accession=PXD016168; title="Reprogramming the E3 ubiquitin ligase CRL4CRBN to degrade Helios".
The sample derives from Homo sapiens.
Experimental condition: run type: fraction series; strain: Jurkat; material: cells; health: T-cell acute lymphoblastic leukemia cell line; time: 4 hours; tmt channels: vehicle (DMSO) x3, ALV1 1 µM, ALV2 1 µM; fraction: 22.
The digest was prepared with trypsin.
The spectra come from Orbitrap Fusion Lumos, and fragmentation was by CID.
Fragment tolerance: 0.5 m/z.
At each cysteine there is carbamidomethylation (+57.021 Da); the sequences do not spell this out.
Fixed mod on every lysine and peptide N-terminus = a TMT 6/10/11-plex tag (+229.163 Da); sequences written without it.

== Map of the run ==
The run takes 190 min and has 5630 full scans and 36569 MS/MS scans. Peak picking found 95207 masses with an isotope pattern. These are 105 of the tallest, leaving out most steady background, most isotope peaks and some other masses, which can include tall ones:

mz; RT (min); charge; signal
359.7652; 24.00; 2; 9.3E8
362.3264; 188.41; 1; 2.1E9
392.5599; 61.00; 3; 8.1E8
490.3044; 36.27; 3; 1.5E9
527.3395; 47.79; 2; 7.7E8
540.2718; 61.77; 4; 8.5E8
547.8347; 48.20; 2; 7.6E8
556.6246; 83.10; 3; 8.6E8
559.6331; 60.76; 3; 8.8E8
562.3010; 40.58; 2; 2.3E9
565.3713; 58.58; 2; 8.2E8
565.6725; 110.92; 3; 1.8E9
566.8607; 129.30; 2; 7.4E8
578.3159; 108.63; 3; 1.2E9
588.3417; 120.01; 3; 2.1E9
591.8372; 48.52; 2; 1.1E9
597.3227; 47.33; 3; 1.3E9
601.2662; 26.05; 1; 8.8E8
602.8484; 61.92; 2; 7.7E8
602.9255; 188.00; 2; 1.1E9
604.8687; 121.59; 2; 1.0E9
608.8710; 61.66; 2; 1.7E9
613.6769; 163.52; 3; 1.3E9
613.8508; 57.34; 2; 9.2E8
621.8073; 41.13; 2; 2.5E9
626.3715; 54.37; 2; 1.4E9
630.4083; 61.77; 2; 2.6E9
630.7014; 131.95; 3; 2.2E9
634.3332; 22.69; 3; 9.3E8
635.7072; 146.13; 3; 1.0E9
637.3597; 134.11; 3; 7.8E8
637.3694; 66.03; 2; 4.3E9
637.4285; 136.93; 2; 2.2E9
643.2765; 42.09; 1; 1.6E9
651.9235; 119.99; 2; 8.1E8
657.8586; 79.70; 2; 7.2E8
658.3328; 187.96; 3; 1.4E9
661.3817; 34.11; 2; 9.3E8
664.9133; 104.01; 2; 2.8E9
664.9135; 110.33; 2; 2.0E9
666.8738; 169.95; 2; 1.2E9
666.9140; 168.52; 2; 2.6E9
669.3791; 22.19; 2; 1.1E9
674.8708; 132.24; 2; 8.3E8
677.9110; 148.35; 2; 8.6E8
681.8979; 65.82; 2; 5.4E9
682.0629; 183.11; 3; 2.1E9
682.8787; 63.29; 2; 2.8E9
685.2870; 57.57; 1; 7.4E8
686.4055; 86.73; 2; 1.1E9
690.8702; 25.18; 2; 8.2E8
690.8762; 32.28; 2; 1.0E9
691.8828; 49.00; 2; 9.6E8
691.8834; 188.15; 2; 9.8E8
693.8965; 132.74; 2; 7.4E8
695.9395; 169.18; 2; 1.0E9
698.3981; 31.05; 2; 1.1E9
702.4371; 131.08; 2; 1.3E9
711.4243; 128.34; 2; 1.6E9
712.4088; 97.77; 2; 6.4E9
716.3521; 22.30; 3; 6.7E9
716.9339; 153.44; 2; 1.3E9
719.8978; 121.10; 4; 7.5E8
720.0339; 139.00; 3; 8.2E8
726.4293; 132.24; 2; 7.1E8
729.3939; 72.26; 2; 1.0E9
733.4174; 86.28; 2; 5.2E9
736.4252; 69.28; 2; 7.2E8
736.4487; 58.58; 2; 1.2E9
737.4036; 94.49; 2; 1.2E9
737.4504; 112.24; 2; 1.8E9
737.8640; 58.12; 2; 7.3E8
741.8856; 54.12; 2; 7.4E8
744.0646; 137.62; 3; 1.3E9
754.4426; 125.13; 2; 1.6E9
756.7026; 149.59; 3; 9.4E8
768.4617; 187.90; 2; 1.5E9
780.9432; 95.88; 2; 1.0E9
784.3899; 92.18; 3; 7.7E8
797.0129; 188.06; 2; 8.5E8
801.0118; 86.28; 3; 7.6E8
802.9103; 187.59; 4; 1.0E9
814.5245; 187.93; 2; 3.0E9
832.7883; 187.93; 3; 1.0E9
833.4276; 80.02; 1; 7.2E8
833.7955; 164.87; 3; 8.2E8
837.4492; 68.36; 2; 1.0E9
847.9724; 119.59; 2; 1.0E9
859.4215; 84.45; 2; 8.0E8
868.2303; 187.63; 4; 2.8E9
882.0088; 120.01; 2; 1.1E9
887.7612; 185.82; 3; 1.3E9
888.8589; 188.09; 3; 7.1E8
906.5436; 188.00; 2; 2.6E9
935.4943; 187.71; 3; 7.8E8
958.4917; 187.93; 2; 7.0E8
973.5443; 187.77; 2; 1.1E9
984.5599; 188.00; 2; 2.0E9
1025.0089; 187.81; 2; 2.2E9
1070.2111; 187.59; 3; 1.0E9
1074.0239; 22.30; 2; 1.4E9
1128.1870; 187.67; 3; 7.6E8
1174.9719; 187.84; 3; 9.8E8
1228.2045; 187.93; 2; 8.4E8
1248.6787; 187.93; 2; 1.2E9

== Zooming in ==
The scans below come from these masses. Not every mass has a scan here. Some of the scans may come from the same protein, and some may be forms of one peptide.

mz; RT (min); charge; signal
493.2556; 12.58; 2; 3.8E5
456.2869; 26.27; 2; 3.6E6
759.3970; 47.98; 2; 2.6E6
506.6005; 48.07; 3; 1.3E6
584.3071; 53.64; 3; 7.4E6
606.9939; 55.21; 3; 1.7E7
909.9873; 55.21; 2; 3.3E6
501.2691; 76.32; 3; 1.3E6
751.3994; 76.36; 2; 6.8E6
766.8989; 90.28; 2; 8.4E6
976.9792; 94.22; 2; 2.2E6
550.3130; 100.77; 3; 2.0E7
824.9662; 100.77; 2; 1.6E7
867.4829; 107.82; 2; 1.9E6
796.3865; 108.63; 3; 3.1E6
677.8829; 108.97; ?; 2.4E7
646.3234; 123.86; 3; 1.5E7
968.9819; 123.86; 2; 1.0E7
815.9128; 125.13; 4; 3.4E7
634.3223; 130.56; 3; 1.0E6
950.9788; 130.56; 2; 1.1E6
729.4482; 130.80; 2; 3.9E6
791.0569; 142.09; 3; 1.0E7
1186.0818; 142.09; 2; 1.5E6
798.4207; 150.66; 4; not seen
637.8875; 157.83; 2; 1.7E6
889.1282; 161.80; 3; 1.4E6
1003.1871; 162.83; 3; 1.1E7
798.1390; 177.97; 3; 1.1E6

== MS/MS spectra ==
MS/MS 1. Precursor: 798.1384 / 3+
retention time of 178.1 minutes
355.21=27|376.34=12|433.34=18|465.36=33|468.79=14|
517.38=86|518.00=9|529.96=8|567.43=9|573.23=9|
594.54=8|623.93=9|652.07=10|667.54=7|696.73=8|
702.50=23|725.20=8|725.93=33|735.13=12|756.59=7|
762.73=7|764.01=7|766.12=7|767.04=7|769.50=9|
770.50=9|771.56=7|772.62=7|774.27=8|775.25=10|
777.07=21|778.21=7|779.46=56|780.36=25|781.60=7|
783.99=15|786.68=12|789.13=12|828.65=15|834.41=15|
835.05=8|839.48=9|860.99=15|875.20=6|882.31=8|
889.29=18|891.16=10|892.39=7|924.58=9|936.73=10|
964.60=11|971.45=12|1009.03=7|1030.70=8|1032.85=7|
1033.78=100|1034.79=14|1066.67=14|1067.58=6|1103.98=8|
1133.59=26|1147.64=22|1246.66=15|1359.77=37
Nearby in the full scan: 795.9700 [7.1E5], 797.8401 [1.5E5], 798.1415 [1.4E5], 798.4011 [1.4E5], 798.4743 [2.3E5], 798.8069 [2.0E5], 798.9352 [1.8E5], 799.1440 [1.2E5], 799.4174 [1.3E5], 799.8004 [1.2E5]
Possible identities:
1. YTDGLPAADLIPPPLKPR (strong)
Protein: Interleukin-17 receptor A (IL17RA, Q96F46)
Fragment ions: 468.79 y6++ | 517.38 y7++ | 567.43 b9++ | 623.93 b10++ | 667.54 y17+++ | 779.46 b5 | 780.36 b5 M+1 | 839.48 y5 | 936.73 y6 | 1033.78 y7 | 1034.79 y7 M+1 | 1133.59 b9 | 1246.66 b10 | 1359.77 b11

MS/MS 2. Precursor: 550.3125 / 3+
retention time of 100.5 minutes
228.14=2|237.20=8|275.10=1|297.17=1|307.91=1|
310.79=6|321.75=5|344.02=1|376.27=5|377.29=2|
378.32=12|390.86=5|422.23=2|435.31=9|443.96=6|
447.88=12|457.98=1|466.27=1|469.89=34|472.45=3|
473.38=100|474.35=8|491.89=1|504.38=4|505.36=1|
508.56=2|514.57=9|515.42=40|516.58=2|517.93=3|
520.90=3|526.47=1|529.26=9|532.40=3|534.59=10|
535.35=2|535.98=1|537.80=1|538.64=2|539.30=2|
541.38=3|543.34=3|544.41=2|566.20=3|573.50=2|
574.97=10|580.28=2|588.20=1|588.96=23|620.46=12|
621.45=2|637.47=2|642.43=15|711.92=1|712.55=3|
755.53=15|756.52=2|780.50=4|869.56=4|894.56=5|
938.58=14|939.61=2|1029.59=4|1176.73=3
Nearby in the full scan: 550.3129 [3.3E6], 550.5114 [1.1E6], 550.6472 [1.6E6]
Possible identities:
1. AQNVINCFPK (very strong)
Protein: PAX3- and PAX7-binding protein 1 (PAXBP1, Q9Y5B6)
Fragment ions: 237.20 y2++ | 310.79 y3++ | 321.75 b4++ | 376.27 y1 | 377.29 y1 M+1 | 378.32 b5++ | 390.86 y4++ | 435.31 b6++ | 447.88 y5++ | 473.38 y2 | 474.35 y2 M+1 | 504.38 y6++ | 515.42 a3 or b7++ | 543.34 b3 | 588.96 b8++ | 620.46 y3 | 621.45 y3 M+1 | 642.43 b4 | 755.53 b5 | 756.52 b5 M+1 | 780.50 y4 | 869.56 b6 | 894.56 y5 | 1029.59 b7 | 1176.73 b8

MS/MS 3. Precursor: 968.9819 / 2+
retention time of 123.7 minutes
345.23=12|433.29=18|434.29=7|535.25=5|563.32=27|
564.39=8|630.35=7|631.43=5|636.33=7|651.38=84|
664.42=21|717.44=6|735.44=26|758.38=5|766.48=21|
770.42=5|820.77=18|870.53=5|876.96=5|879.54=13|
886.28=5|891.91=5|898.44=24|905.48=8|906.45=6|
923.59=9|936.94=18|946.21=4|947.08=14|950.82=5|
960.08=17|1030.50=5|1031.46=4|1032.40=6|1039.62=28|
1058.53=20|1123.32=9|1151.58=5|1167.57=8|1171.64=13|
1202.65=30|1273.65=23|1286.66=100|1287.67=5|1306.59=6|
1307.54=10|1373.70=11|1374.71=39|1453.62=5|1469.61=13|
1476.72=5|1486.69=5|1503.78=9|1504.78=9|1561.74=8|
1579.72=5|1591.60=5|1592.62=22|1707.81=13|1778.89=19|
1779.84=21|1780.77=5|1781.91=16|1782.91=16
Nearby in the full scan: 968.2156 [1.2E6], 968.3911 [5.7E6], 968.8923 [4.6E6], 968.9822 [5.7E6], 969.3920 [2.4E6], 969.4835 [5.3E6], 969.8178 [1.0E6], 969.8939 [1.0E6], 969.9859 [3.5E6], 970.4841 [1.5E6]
Possible identities:
1. GFETAYCIDSMGK (very strong)
Protein: N-acetylgalactosaminyltransferase 7 (GALNT7, Q86SF2)
Fragment ions: 433.29 y2 | 434.29 b2 | 535.25 a3 | 563.32 b3 | 564.39 y3 | 636.33 a4 | 651.38 y4 | 664.42 b4 | 717.44 b5-H2O | 735.44 b5 | 766.48 y5 | 870.53 a6 | 879.54 y6 | 898.44 b6 | 960.08 precursor-H2O++ | 1030.50 a7 | 1039.62 y7 | 1058.53 b7 | 1171.64 b8 | 1202.65 y8 | 1273.65 y9 | 1286.66 b9 | 1287.67 b9 M+1 | 1373.70 b10 | 1374.71 y10 | 1476.72 a11 | 1503.78 y11 | 1504.78 b11 | 1561.74 b12

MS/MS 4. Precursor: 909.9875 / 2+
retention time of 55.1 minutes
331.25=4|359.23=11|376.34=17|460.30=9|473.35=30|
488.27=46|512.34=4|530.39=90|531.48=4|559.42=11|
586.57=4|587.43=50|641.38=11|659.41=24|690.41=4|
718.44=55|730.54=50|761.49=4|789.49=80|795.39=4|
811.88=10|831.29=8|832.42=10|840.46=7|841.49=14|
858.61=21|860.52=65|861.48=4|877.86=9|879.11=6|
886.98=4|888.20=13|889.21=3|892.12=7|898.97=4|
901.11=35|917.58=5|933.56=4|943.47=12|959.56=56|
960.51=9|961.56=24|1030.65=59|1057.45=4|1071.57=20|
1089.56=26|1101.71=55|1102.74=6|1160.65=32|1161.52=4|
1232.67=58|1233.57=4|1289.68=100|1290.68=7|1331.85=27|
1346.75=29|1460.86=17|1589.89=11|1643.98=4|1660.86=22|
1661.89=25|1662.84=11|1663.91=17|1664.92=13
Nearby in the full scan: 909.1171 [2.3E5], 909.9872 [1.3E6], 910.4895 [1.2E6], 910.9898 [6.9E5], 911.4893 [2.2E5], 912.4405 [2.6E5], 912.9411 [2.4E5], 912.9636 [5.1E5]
Possible identities:
1. EEVMAATQAEGPK (very strong)
Protein: Peptidylprolyl isomerase domain and WD repeat-containing protein 1 (PPWD1, Q96BP3)
Fragment ions: 331.25 a1 | 359.23 b1 | 376.34 y1 | 460.30 a2 | 473.35 y2 | 488.27 b2 | 512.34 y3-H2O | 530.39 y3 | 531.48 y3 M+1 | 559.42 a3 | 587.43 b3 | 641.38 y4-H2O | 659.41 y4 | 690.41 a4 | 718.44 b4 | 730.54 y5 | 761.49 a5 | 789.49 b5 | 840.46 y6-H2O | 841.49 y6-NH3 | 858.61 y6 | 860.52 b6 | 861.48 b6 M+1 | 901.11 precursor-H2O++ | 933.56 a7 | 943.47 b7-H2O | 959.56 y7 | 960.51 y7 M+1 | 961.56 b7 | 1030.65 y8 | 1071.57 b8-H2O | 1089.56 b8 | 1101.71 y9 | 1102.74 y9 M+1 | 1160.65 b9 | 1161.52 b9 M+1 | 1232.67 y10 | 1233.57 y10 M+1 | 1289.68 b10 | 1290.68 b10 M+1 | 1331.85 y11 | 1346.75 b11 | 1460.86 y12

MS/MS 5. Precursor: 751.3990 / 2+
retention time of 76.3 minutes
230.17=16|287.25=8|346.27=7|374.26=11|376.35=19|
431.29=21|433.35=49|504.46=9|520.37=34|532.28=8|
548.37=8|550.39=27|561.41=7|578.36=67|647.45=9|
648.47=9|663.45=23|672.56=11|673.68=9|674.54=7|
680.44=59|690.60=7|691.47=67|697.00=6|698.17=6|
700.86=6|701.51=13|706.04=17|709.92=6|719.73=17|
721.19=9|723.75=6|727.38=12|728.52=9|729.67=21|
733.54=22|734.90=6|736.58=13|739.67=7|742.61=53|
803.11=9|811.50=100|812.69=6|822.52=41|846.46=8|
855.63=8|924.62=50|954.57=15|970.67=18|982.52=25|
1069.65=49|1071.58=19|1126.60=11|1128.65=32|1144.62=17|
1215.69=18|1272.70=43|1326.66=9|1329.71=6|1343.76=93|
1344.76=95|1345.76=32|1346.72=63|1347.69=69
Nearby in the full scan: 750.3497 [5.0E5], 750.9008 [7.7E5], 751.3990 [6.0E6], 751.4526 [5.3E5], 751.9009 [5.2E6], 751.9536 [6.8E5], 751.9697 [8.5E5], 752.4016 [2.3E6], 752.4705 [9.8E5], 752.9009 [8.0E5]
Possible identities:
1. GSGFIMCSGK (very strong)
Protein: E3 ubiquitin-protein ligase RNF220 (RNF220, Q5VTB9)
Fragment ions: 287.25 b1 | 346.27 a2 | 374.26 b2 | 376.35 y1 | 431.29 b3 | 433.35 y2 | 520.37 y3 | 550.39 a4 | 561.41 b4-NH3 | 578.36 b4 | 663.45 a5 or y4-NH3 | 680.44 y4 | 691.47 b5 | 742.61 precursor-H2O++ | 811.50 y5 | 812.69 y5 M+1 | 822.52 b6 | 924.62 y6 | 954.57 a7 | 982.52 b7 | 1069.65 b8 | 1071.58 y7 | 1126.60 b9 | 1128.65 y8 | 1215.69 y9

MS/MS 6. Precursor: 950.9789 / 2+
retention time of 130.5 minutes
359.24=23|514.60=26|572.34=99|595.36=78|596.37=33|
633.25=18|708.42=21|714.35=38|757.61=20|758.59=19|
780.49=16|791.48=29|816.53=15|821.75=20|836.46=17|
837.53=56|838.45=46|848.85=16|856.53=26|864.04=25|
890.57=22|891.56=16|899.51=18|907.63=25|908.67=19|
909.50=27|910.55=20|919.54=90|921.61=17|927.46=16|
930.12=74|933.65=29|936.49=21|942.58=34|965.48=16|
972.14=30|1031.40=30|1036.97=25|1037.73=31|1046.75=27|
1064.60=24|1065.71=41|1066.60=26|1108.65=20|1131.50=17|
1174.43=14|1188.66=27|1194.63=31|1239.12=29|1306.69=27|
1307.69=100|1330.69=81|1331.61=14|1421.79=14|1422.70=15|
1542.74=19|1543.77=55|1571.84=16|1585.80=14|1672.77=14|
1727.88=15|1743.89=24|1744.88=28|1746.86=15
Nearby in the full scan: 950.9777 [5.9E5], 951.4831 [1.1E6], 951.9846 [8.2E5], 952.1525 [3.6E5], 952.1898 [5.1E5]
Possible identities:
1. SYDLEVEQAYDLAR (very strong)
Protein: Proteasome subunit beta type-5 (PSMB5, P28074)
Fragment ions: 359.24 y3 | 595.36 b3 | 596.37 b3 M+1 | 708.42 y6 or b4 | 836.46 y7 | 837.53 b5 | 936.49 b6 | 965.48 y8 | 1064.60 y9 | 1065.71 b7 | 1066.60 b7 M+1 | 1306.69 y11 | 1421.79 y12 | 1422.70 y12 M+1 | 1542.74 b11

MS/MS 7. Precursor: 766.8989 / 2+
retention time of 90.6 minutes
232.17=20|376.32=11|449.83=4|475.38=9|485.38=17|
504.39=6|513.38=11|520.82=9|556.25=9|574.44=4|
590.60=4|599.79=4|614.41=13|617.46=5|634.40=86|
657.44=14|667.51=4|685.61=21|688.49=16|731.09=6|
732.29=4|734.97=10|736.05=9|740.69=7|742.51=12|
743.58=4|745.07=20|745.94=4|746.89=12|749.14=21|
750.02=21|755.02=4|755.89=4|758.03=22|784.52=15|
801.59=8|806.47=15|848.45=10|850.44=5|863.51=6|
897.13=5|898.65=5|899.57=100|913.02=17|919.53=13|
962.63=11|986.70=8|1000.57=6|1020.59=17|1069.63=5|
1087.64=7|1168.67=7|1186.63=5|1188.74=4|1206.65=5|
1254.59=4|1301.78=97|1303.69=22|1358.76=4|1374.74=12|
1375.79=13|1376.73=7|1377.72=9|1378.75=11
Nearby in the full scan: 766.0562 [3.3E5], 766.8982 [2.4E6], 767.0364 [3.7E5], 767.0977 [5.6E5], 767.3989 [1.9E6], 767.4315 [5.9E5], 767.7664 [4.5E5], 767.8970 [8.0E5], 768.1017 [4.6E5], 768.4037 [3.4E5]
Possible identities:
1. PWTAVDTSVDGR (very strong)
Protein: Cation-independent mannose-6-phosphate receptor (IGF2R, P11717)
Fragment ions: 232.17 y2 | 485.38 a2 | 513.38 b2 | 614.41 b3 | 617.46 y6-NH3 | 634.40 y6 | 657.44 a4 | 667.51 b4-H2O | 685.61 b4 | 758.03 precursor-H2O++ | 784.52 b5 | 848.45 y8 | 899.57 b6 | 919.53 y9 | 1000.57 b7 | 1020.59 y10 | 1069.63 b8-H2O | 1087.64 b8 | 1168.67 b9-H2O | 1186.63 b9 | 1188.74 y11-H2O | 1206.65 y11 | 1301.78 b10 | 1358.76 b11

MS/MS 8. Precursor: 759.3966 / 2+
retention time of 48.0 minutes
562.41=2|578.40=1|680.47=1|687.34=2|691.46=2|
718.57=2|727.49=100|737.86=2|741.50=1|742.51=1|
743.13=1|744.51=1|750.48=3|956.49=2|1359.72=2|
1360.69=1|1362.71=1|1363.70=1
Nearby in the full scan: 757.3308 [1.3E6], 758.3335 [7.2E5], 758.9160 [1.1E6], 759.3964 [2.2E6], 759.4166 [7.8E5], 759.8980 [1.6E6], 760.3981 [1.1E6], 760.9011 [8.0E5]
Possible identities:
1. GSGFIM[Oxidation]CSGK (strong)
Protein: E3 ubiquitin-protein ligase RNF220 (RNF220, Q5VTB9)
Fragment ions: 691.46 b5 | 750.48 precursor-H2O++

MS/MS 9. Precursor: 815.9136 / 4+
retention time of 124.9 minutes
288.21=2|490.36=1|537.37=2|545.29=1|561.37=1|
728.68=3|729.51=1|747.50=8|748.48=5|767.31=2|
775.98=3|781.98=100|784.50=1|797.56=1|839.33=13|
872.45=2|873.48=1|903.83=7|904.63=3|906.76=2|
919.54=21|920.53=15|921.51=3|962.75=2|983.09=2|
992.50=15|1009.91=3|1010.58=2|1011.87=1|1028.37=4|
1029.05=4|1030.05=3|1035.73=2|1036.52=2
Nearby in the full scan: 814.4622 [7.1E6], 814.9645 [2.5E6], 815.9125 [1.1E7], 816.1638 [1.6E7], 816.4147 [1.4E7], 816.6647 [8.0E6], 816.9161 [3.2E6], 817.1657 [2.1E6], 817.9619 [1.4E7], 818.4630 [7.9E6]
Possible identities:
1. FLAADGDPARPDGSWTFAQRPTEQELR (strong)
Protein: Activator of basal transcription 1 (ABT1, Q9ULW3)
Fragment ions: 288.21 y2 | 490.36 b2 | 545.29 y4 | 561.37 b3 | 728.68 b12++ | 747.50 b5 | 748.48 b5 M+1 | 872.45 y7 | 919.54 b7 | 920.53 b7 M+1 | 1010.58 y8-H2O

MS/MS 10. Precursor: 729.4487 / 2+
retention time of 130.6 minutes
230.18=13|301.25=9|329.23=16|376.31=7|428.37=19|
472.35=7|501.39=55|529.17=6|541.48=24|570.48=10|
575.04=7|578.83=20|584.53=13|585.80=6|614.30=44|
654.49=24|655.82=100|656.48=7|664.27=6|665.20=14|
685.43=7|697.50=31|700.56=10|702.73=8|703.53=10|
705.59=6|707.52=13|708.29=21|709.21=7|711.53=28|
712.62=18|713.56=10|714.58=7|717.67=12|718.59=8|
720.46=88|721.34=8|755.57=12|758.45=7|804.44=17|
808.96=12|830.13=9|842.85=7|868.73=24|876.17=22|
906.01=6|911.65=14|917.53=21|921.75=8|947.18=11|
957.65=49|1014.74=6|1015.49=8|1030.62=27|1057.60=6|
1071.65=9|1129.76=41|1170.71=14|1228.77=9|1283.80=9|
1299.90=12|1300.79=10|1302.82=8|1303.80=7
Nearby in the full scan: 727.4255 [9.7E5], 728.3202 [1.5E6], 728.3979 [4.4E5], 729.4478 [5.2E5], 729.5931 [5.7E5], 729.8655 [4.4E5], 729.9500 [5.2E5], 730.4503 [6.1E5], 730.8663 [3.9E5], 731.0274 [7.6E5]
Possible identities:
1. VVLLTSDNVIR (very strong)
Protein: Nuclear pore complex protein Nup88 (NUP88, Q99567)
Fragment ions: 301.25 a1 | 329.23 b1 | 428.37 b2 | 501.39 y4 | 541.48 b3 | 654.49 b4 | 685.43 y6-H2O | 703.53 y6 | 720.46 precursor-H2O++ | 755.57 b5 | 804.44 y7 | 917.53 y8 | 957.65 b7 | 1030.62 y9 | 1071.65 b8 | 1129.76 y10 | 1170.71 b9 | 1283.80 b10

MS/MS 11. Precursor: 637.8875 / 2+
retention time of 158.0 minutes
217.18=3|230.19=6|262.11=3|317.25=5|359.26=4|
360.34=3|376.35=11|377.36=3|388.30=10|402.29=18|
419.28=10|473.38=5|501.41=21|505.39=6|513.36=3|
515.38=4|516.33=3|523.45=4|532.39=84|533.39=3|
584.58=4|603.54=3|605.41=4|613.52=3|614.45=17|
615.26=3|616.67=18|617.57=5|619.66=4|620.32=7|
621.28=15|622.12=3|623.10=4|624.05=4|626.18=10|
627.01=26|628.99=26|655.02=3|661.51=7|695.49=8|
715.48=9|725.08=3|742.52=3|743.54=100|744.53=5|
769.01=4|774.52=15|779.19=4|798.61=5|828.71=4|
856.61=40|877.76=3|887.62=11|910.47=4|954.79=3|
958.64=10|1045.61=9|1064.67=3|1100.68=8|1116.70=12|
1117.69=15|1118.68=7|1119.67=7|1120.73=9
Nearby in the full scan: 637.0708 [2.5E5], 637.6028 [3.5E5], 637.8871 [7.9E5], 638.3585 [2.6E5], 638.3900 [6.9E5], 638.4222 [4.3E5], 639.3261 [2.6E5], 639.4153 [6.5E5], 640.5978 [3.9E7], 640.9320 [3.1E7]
Possible identities:
1. SAILEIPFR (very strong)
Protein: Bifunctional polynucleotide phosphatase/kinase (PNKP, Q96T60)
Fragment ions: 317.25 b1 | 388.30 b2 | 402.29 y3-NH3 | 419.28 y3 | 473.38 a3 | 501.41 b3 | 515.38 y4-NH3 | 532.39 y4 | 533.39 y4 M+1 | 614.45 b4 | 615.26 b4 M+1 | 628.99 precursor-H2O++ | 661.51 y5 | 715.48 a5 | 743.54 b5 | 744.53 b5 M+1 | 774.52 y6 | 856.61 b6 | 887.62 y7 | 958.64 y8 | 1100.68 b8

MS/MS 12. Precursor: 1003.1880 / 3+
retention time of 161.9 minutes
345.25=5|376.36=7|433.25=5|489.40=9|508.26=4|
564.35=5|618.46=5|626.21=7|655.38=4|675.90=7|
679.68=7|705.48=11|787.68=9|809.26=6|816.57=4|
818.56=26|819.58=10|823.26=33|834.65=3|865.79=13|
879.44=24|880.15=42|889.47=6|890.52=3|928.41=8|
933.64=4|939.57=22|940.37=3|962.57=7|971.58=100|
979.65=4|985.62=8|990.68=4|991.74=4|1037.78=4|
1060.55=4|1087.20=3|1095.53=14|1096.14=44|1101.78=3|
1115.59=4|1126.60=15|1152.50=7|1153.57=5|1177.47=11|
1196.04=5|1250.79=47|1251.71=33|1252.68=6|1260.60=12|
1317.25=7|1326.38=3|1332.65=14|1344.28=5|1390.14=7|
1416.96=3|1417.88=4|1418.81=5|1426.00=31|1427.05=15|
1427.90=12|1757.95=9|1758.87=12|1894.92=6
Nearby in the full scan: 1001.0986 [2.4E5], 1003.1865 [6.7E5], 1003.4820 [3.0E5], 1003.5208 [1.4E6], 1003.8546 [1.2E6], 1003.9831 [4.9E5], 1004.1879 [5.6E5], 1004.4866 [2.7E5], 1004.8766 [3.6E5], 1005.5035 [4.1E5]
Possible identities:
1. DYFYASRPESQALPYGDISELK (very strong)
Protein: N-acetylgalactosaminyltransferase 7 (GALNT7, Q86SF2)
Fragment ions: 345.25 b1 | 376.36 y1 | 489.40 y2 | 508.26 b2 | 618.46 y3 | 655.38 b3 | 705.48 y4 | 787.68 b11++ | 816.57 y13-H2O++ | 818.56 y5 | 819.58 y5 M+1 | 823.26 b12++ | 879.44 b13++ | 889.47 b5 | 890.52 b5 M+1 | 933.64 y6 | 990.68 y7 | 1095.53 b17++ or y18++ | 1115.59 b7-NH3 | 1177.47 y19++ | 1250.79 y9 | 1251.71 y9 M+1 | 1260.60 b20++ | 1332.65 y21++ | 1757.95 b13 | 1758.87 b13 M+1

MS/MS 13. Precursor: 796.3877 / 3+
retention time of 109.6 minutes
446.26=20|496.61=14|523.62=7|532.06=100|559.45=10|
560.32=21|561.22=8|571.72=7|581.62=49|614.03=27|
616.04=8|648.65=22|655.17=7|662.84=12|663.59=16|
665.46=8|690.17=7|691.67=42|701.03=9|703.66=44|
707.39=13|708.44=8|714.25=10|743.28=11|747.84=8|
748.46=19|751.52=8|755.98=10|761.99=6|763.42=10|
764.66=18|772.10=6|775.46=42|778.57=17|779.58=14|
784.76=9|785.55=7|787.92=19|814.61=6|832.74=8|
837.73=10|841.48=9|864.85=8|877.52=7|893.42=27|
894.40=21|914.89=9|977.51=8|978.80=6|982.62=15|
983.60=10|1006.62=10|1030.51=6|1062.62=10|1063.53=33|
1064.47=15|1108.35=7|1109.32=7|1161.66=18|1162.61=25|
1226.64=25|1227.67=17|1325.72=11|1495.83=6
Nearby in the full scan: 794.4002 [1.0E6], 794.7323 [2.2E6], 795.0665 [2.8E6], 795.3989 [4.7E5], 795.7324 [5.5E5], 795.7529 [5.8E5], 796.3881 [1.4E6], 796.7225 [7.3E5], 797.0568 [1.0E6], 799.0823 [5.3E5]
Possible identities:
1. ETFGVNNAVYGIDAM[Oxidation]NPSSR (very strong)
Protein: Eukaryotic translation initiation factor 3 subunit J (EIF3J, O75822)
Fragment ions: 446.26 y4 | 532.06 y10++ or b8++ | 560.32 y5 | 561.22 y5 M+1 | 581.62 b9++ | 614.03 y11++ | 662.84 b10++ | 663.59 y12++ | 691.67 b11++ | 707.39 y6 | 708.44 y6 M+1 | 747.84 b12++ | 755.98 y14++ | 763.42 b5 | 877.52 b6 | 893.42 y8 | 1006.62 y9 or y19-NH3++ | 1062.62 b8 | 1063.53 y10 or b18++ | 1161.66 b9 | 1226.64 y11 | 1227.67 y11 M+1 | 1325.72 y12

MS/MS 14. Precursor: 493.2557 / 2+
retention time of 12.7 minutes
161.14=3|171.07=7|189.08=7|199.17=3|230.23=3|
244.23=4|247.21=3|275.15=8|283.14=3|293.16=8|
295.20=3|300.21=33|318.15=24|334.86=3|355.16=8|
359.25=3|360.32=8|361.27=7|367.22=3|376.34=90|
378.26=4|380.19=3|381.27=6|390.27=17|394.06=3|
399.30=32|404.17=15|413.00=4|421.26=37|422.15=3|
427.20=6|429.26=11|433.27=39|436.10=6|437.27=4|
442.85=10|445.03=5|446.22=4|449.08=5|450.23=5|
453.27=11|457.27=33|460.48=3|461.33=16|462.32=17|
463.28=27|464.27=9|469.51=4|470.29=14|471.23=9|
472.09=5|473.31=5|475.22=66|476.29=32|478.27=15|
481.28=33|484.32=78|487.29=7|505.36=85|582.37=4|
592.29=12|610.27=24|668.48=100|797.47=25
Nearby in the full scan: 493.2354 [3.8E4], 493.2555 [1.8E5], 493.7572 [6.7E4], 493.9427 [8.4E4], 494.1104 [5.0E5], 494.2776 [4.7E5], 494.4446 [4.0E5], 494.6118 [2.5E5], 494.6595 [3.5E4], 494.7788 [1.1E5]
Possible identities: unidentified

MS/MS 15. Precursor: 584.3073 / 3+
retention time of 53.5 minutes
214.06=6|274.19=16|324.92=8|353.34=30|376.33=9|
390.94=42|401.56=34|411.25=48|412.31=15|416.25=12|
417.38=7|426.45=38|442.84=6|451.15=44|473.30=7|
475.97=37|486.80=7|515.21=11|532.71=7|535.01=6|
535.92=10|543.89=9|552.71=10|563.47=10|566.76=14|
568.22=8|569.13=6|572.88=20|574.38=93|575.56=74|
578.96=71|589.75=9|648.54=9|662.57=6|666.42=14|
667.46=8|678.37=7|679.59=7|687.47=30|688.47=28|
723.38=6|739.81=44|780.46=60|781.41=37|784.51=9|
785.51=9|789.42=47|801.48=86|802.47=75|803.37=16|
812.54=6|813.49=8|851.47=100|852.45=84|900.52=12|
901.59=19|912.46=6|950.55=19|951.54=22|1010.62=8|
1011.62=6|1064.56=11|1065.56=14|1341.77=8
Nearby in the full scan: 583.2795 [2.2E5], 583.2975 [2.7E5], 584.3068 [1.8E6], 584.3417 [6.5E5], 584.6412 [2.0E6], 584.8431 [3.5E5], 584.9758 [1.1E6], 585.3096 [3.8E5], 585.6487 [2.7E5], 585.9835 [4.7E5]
Possible identities:
1. DAYSGGAVNLYHVR (very strong)
Protein: Proteasome subunit beta type-5 (PSMB5, P28074)
Fragment ions: 274.19 y2 | 401.56 y6++ | 411.25 y3 | 412.31 y3 M+1 | 416.25 b2 | 426.45 b7++ | 451.15 y7++ | 475.97 b8++ | 515.21 y9++ | 532.71 b9++ | 574.38 y4 | 589.75 b10++ | 666.42 b4 | 687.47 y5 | 723.38 b5 | 739.81 b12++ | 780.46 b6 | 781.41 b6 M+1 | 784.51 y6-NH3 | 801.48 y6 | 851.47 b7 | 900.52 y7 | 950.55 b8 | 1064.56 b9

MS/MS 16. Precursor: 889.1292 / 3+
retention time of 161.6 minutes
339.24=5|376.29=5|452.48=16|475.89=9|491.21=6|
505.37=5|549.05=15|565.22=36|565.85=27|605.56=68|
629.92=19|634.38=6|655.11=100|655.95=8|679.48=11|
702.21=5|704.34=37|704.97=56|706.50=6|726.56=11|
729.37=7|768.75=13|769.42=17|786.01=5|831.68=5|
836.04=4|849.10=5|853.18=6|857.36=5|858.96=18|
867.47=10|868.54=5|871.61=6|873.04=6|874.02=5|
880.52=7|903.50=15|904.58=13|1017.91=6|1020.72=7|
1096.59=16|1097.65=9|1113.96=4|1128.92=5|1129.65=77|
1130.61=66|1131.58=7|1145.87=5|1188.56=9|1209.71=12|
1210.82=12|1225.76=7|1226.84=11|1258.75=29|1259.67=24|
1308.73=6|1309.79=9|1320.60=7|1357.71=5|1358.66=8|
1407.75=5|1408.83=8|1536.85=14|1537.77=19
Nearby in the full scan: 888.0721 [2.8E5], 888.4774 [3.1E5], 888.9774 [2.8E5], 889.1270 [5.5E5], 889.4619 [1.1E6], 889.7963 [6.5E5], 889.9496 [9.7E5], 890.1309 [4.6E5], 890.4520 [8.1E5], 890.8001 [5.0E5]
Possible identities:
1. YMEDVTQIVVEPEPTAEEK (very strong)
Protein: Protein phosphatase 1D (PPM1D, O15297)
Fragment ions: 376.29 y1 | 452.48 y6++ | 505.37 y2 | 549.05 b7++ | 565.22 y8++ | 605.56 b8++ | 629.92 y9++ | 634.38 y3 | 655.11 b9++ | 679.48 y10++ | 704.34 b10++ | 867.47 b5 | 868.54 b5 M+1 | 873.04 b13-H2O++ | 903.50 y6 | 1096.59 b7 | 1097.65 b7 M+1 | 1129.65 y8 | 1130.61 y8 M+1 | 1145.87 b18++ | 1209.71 b8 | 1258.75 y9 | 1259.67 y9 M+1 | 1308.73 b9 | 1357.71 y10 | 1407.75 b10 | 1536.85 b11

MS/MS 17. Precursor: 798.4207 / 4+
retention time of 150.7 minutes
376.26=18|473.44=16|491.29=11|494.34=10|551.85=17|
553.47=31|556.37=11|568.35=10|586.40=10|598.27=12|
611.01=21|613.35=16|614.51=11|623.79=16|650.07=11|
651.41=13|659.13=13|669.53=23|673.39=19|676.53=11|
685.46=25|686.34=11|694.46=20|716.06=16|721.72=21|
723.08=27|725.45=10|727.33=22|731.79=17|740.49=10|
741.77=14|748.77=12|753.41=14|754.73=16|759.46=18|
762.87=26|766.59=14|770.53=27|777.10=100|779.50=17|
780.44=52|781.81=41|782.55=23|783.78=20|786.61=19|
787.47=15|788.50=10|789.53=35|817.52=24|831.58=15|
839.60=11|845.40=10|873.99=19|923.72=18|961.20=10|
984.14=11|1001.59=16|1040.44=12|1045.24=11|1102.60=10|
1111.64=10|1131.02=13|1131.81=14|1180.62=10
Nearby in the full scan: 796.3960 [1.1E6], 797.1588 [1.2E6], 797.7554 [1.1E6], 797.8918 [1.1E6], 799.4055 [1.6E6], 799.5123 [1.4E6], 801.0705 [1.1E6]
Possible identities:
1. MYVAHVGDSGVVLGIQDDPKDDFVR (very strong)
Protein: Protein phosphatase 1D (PPM1D, O15297)
Fragment ions: 494.34 b7++ | 551.85 b8++ | 553.47 y7++ | 623.79 b10++ | 651.41 y5 | 673.39 b11++ | 694.46 b4 | 723.08 b12++ | 779.50 b13++ | 817.52 y12++ | 831.58 b5 | 873.99 y13++ | 923.72 y14++ | 1001.59 y16++ | 1045.24 y17++ | 1102.60 b8 or y18++ | 1131.02 y19++ | 1180.62 y20++

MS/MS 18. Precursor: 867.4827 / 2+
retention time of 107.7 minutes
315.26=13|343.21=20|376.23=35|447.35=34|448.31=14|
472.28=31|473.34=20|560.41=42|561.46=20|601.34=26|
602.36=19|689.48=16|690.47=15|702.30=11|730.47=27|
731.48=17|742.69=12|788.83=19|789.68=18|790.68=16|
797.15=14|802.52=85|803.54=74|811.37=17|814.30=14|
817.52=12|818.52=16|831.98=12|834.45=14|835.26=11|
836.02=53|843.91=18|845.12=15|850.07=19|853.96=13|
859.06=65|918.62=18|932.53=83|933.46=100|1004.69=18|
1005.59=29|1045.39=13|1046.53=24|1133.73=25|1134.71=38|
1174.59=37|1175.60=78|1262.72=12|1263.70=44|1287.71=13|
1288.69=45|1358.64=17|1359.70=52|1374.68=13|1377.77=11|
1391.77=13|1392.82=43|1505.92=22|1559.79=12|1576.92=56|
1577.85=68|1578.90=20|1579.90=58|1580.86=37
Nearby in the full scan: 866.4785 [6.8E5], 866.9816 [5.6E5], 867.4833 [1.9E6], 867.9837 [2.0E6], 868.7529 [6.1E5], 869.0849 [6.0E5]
Possible identities:
1. LQ[Deamidated]EESDLELAK (very strong)
Protein: Eukaryotic translation initiation factor 3 subunit J (EIF3J, O75822)
Fragment ions: 315.26 a1 | 343.21 b1 | 376.23 y1 | 447.35 y2 | 448.31 y2 M+1 | 472.28 b2 | 560.41 y3 | 561.46 y3 M+1 | 601.34 b3 | 689.48 y4 | 702.30 a4 | 730.47 b4 | 731.48 b4 M+1 | 802.52 y5 | 817.52 b5 | 932.53 b6 | 1004.69 y7 | 1133.73 y8 | 1174.59 b8 | 1262.72 y9 | 1287.71 b9 | 1358.64 b10 | 1374.68 y10-NH3 | 1391.77 y10

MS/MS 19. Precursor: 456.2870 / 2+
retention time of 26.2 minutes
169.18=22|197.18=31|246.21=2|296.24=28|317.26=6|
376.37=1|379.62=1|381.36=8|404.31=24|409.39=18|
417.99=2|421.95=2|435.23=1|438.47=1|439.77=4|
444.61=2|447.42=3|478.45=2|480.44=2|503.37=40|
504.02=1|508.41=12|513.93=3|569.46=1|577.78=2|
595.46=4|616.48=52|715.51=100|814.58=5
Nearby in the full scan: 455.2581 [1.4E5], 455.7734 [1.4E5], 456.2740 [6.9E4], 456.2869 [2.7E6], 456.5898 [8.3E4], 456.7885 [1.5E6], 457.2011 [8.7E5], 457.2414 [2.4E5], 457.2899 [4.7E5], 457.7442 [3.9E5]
Possible identities: not identified

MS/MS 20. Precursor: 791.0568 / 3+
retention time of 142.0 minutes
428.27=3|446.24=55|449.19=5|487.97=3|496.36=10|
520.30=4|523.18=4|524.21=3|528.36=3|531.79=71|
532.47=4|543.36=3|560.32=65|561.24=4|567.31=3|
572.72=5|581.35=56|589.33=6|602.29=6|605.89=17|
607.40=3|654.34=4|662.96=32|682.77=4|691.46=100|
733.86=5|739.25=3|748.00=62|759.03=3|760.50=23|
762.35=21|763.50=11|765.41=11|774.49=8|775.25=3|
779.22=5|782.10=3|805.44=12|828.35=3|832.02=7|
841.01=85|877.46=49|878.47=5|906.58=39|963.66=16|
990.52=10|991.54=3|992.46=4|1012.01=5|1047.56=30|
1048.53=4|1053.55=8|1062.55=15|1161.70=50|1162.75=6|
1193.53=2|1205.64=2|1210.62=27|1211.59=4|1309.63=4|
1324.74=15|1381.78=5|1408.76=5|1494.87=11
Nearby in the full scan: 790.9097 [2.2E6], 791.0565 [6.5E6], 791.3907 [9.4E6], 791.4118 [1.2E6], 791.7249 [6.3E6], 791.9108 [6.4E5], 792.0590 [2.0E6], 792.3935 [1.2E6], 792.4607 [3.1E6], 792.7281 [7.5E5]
Against scan 13, the neutral mass is about 15.99 Da lighter. Shared peaks include that scan's b8, b9, b9++, b10++, y4 and y5. Moved by the same mass, divided by the ion's charge: that scan's y8 to 877.46, y11 to 1210.62, y11++ to 605.89, y12 to 1309.63.
Possible identities:
1. ETFGVNNAVYGIDAMNPSSR (very strong)
Protein: Eukaryotic translation initiation factor 3 subunit J (EIF3J, O75822)
Fragment ions: 428.27 y4-H2O | 446.24 y4 | 543.36 y5-NH3 | 560.32 y5 | 561.24 y5 M+1 | 581.35 b9++ | 589.33 b3-H2O | 605.89 y11++ | 607.40 b3 | 662.96 b10++ | 691.46 y6 or b11++ | 748.00 y14++ or b12++ | 762.35 y7 | 832.02 b14-H2O++ | 841.01 b14++ | 877.46 y8 | 878.47 y8 M+1 | 906.58 b15++ | 963.66 b16++ | 990.52 y9 | 1012.01 b17++ | 1047.56 y10 | 1048.53 y10 M+1 | 1062.55 b8 | 1161.70 b9 | 1162.75 b9 M+1 | 1210.62 y11 | 1211.59 y11 M+1 | 1309.63 y12 | 1324.74 b10 | 1381.78 b11 | 1494.87 b12

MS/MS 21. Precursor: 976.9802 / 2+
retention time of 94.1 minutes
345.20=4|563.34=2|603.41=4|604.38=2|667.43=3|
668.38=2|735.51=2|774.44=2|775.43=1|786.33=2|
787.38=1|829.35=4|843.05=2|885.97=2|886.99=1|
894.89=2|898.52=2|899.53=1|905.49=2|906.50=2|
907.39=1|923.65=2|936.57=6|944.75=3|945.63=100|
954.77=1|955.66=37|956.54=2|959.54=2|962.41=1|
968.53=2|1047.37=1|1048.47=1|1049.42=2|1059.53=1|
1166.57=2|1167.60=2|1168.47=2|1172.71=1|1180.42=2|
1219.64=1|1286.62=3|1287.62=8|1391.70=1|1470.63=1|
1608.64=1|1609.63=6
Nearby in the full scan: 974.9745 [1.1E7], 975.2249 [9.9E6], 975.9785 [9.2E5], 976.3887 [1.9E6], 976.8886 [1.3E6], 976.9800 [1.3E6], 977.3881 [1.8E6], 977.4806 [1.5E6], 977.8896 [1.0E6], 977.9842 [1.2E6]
Against scan 3, this peptide measures about 16.00 Da heavier. The peaks in common include that scan's b6 and b9. Shifted by that mass: that scan's y4 to 667.43.
Possible identities:
1. GFETAYCIDSM[Oxidation]GK (strong)
Protein: N-acetylgalactosaminyltransferase 7 (GALNT7, Q86SF2)
Fragment ions: 667.43 y4 | 668.38 y4 M+1 | 898.52 b6 | 899.53 b6 M+1 | 1286.62 b9

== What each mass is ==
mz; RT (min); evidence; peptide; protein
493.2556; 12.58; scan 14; not assigned; -
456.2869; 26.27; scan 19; not assigned; -
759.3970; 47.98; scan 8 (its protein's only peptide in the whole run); GSGFIM[Oxidation]CSGK; RNF220 (rests on one peptide)
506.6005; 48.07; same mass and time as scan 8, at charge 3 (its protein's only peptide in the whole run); GSGFIM[Oxidation]CSGK; RNF220 (rests on one peptide)
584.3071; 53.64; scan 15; DAYSGGAVNLYHVR; PSMB5
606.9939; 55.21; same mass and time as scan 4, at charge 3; EEVMAATQAEGPK; PPWD1
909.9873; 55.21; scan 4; EEVMAATQAEGPK; PPWD1
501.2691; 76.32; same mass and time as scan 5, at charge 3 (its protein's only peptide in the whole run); GSGFIMCSGK; RNF220 (rests on one peptide)
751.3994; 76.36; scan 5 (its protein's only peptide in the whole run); GSGFIMCSGK; RNF220 (rests on one peptide)
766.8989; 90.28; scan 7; PWTAVDTSVDGR; IGF2R
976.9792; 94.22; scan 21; GFETAYCIDSM[Oxidation]GK; GALNT7
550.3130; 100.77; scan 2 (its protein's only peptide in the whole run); AQNVINCFPK; PAXBP1 (rests on one peptide)
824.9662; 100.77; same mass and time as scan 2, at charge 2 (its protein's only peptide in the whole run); AQNVINCFPK; PAXBP1 (rests on one peptide)
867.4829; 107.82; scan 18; LQ[Deamidated]EESDLELAK; EIF3J
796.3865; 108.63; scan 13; ETFGVNNAVYGIDAM[Oxidation]NPSSR; EIF3J
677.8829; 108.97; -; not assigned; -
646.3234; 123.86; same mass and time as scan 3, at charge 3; GFETAYCIDSMGK; GALNT7
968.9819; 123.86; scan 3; GFETAYCIDSMGK; GALNT7
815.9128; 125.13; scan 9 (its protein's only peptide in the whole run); FLAADGDPARPDGSWTFAQRPTEQELR; ABT1 (rests on one peptide)
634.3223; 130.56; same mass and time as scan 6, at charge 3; SYDLEVEQAYDLAR; PSMB5
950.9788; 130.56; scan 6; SYDLEVEQAYDLAR; PSMB5
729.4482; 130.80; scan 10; VVLLTSDNVIR; NUP88
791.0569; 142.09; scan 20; ETFGVNNAVYGIDAMNPSSR; EIF3J
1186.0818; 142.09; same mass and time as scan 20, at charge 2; ETFGVNNAVYGIDAMNPSSR; EIF3J
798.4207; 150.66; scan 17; MYVAHVGDSGVVLGIQDDPKDDFVR; PPM1D
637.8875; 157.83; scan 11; SAILEIPFR; PNKP
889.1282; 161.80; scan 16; YMEDVTQIVVEPEPTAEEK; PPM1D
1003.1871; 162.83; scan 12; DYFYASRPESQALPYGDISELK; GALNT7
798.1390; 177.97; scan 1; YTDGLPAADLIPPPLKPR; IL17RA

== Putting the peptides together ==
- Scans 3, 12 and 21: 2 peptides of N-acetylgalactosaminyltransferase 7 (GALNT7, Q86SF2). These scans cover residues 478-499 and 539-551 of its 657 residues.
- Scans 6 and 15: 2 peptides of Proteasome subunit beta type-5 (PSMB5, P28074). These scans cover residues 203-216 and 226-239 of its 263 residues.
- Scans 13, 18 and 20: 2 peptides of Eukaryotic translation initiation factor 3 subunit J (EIF3J, O75822). These scans cover residues 123-153 of its 258 residues.
- Scans 16 and 17: 2 peptides of Protein phosphatase 1D (PPM1D, O15297). These scans cover residues 20-38 and 185-209 of its 605 residues.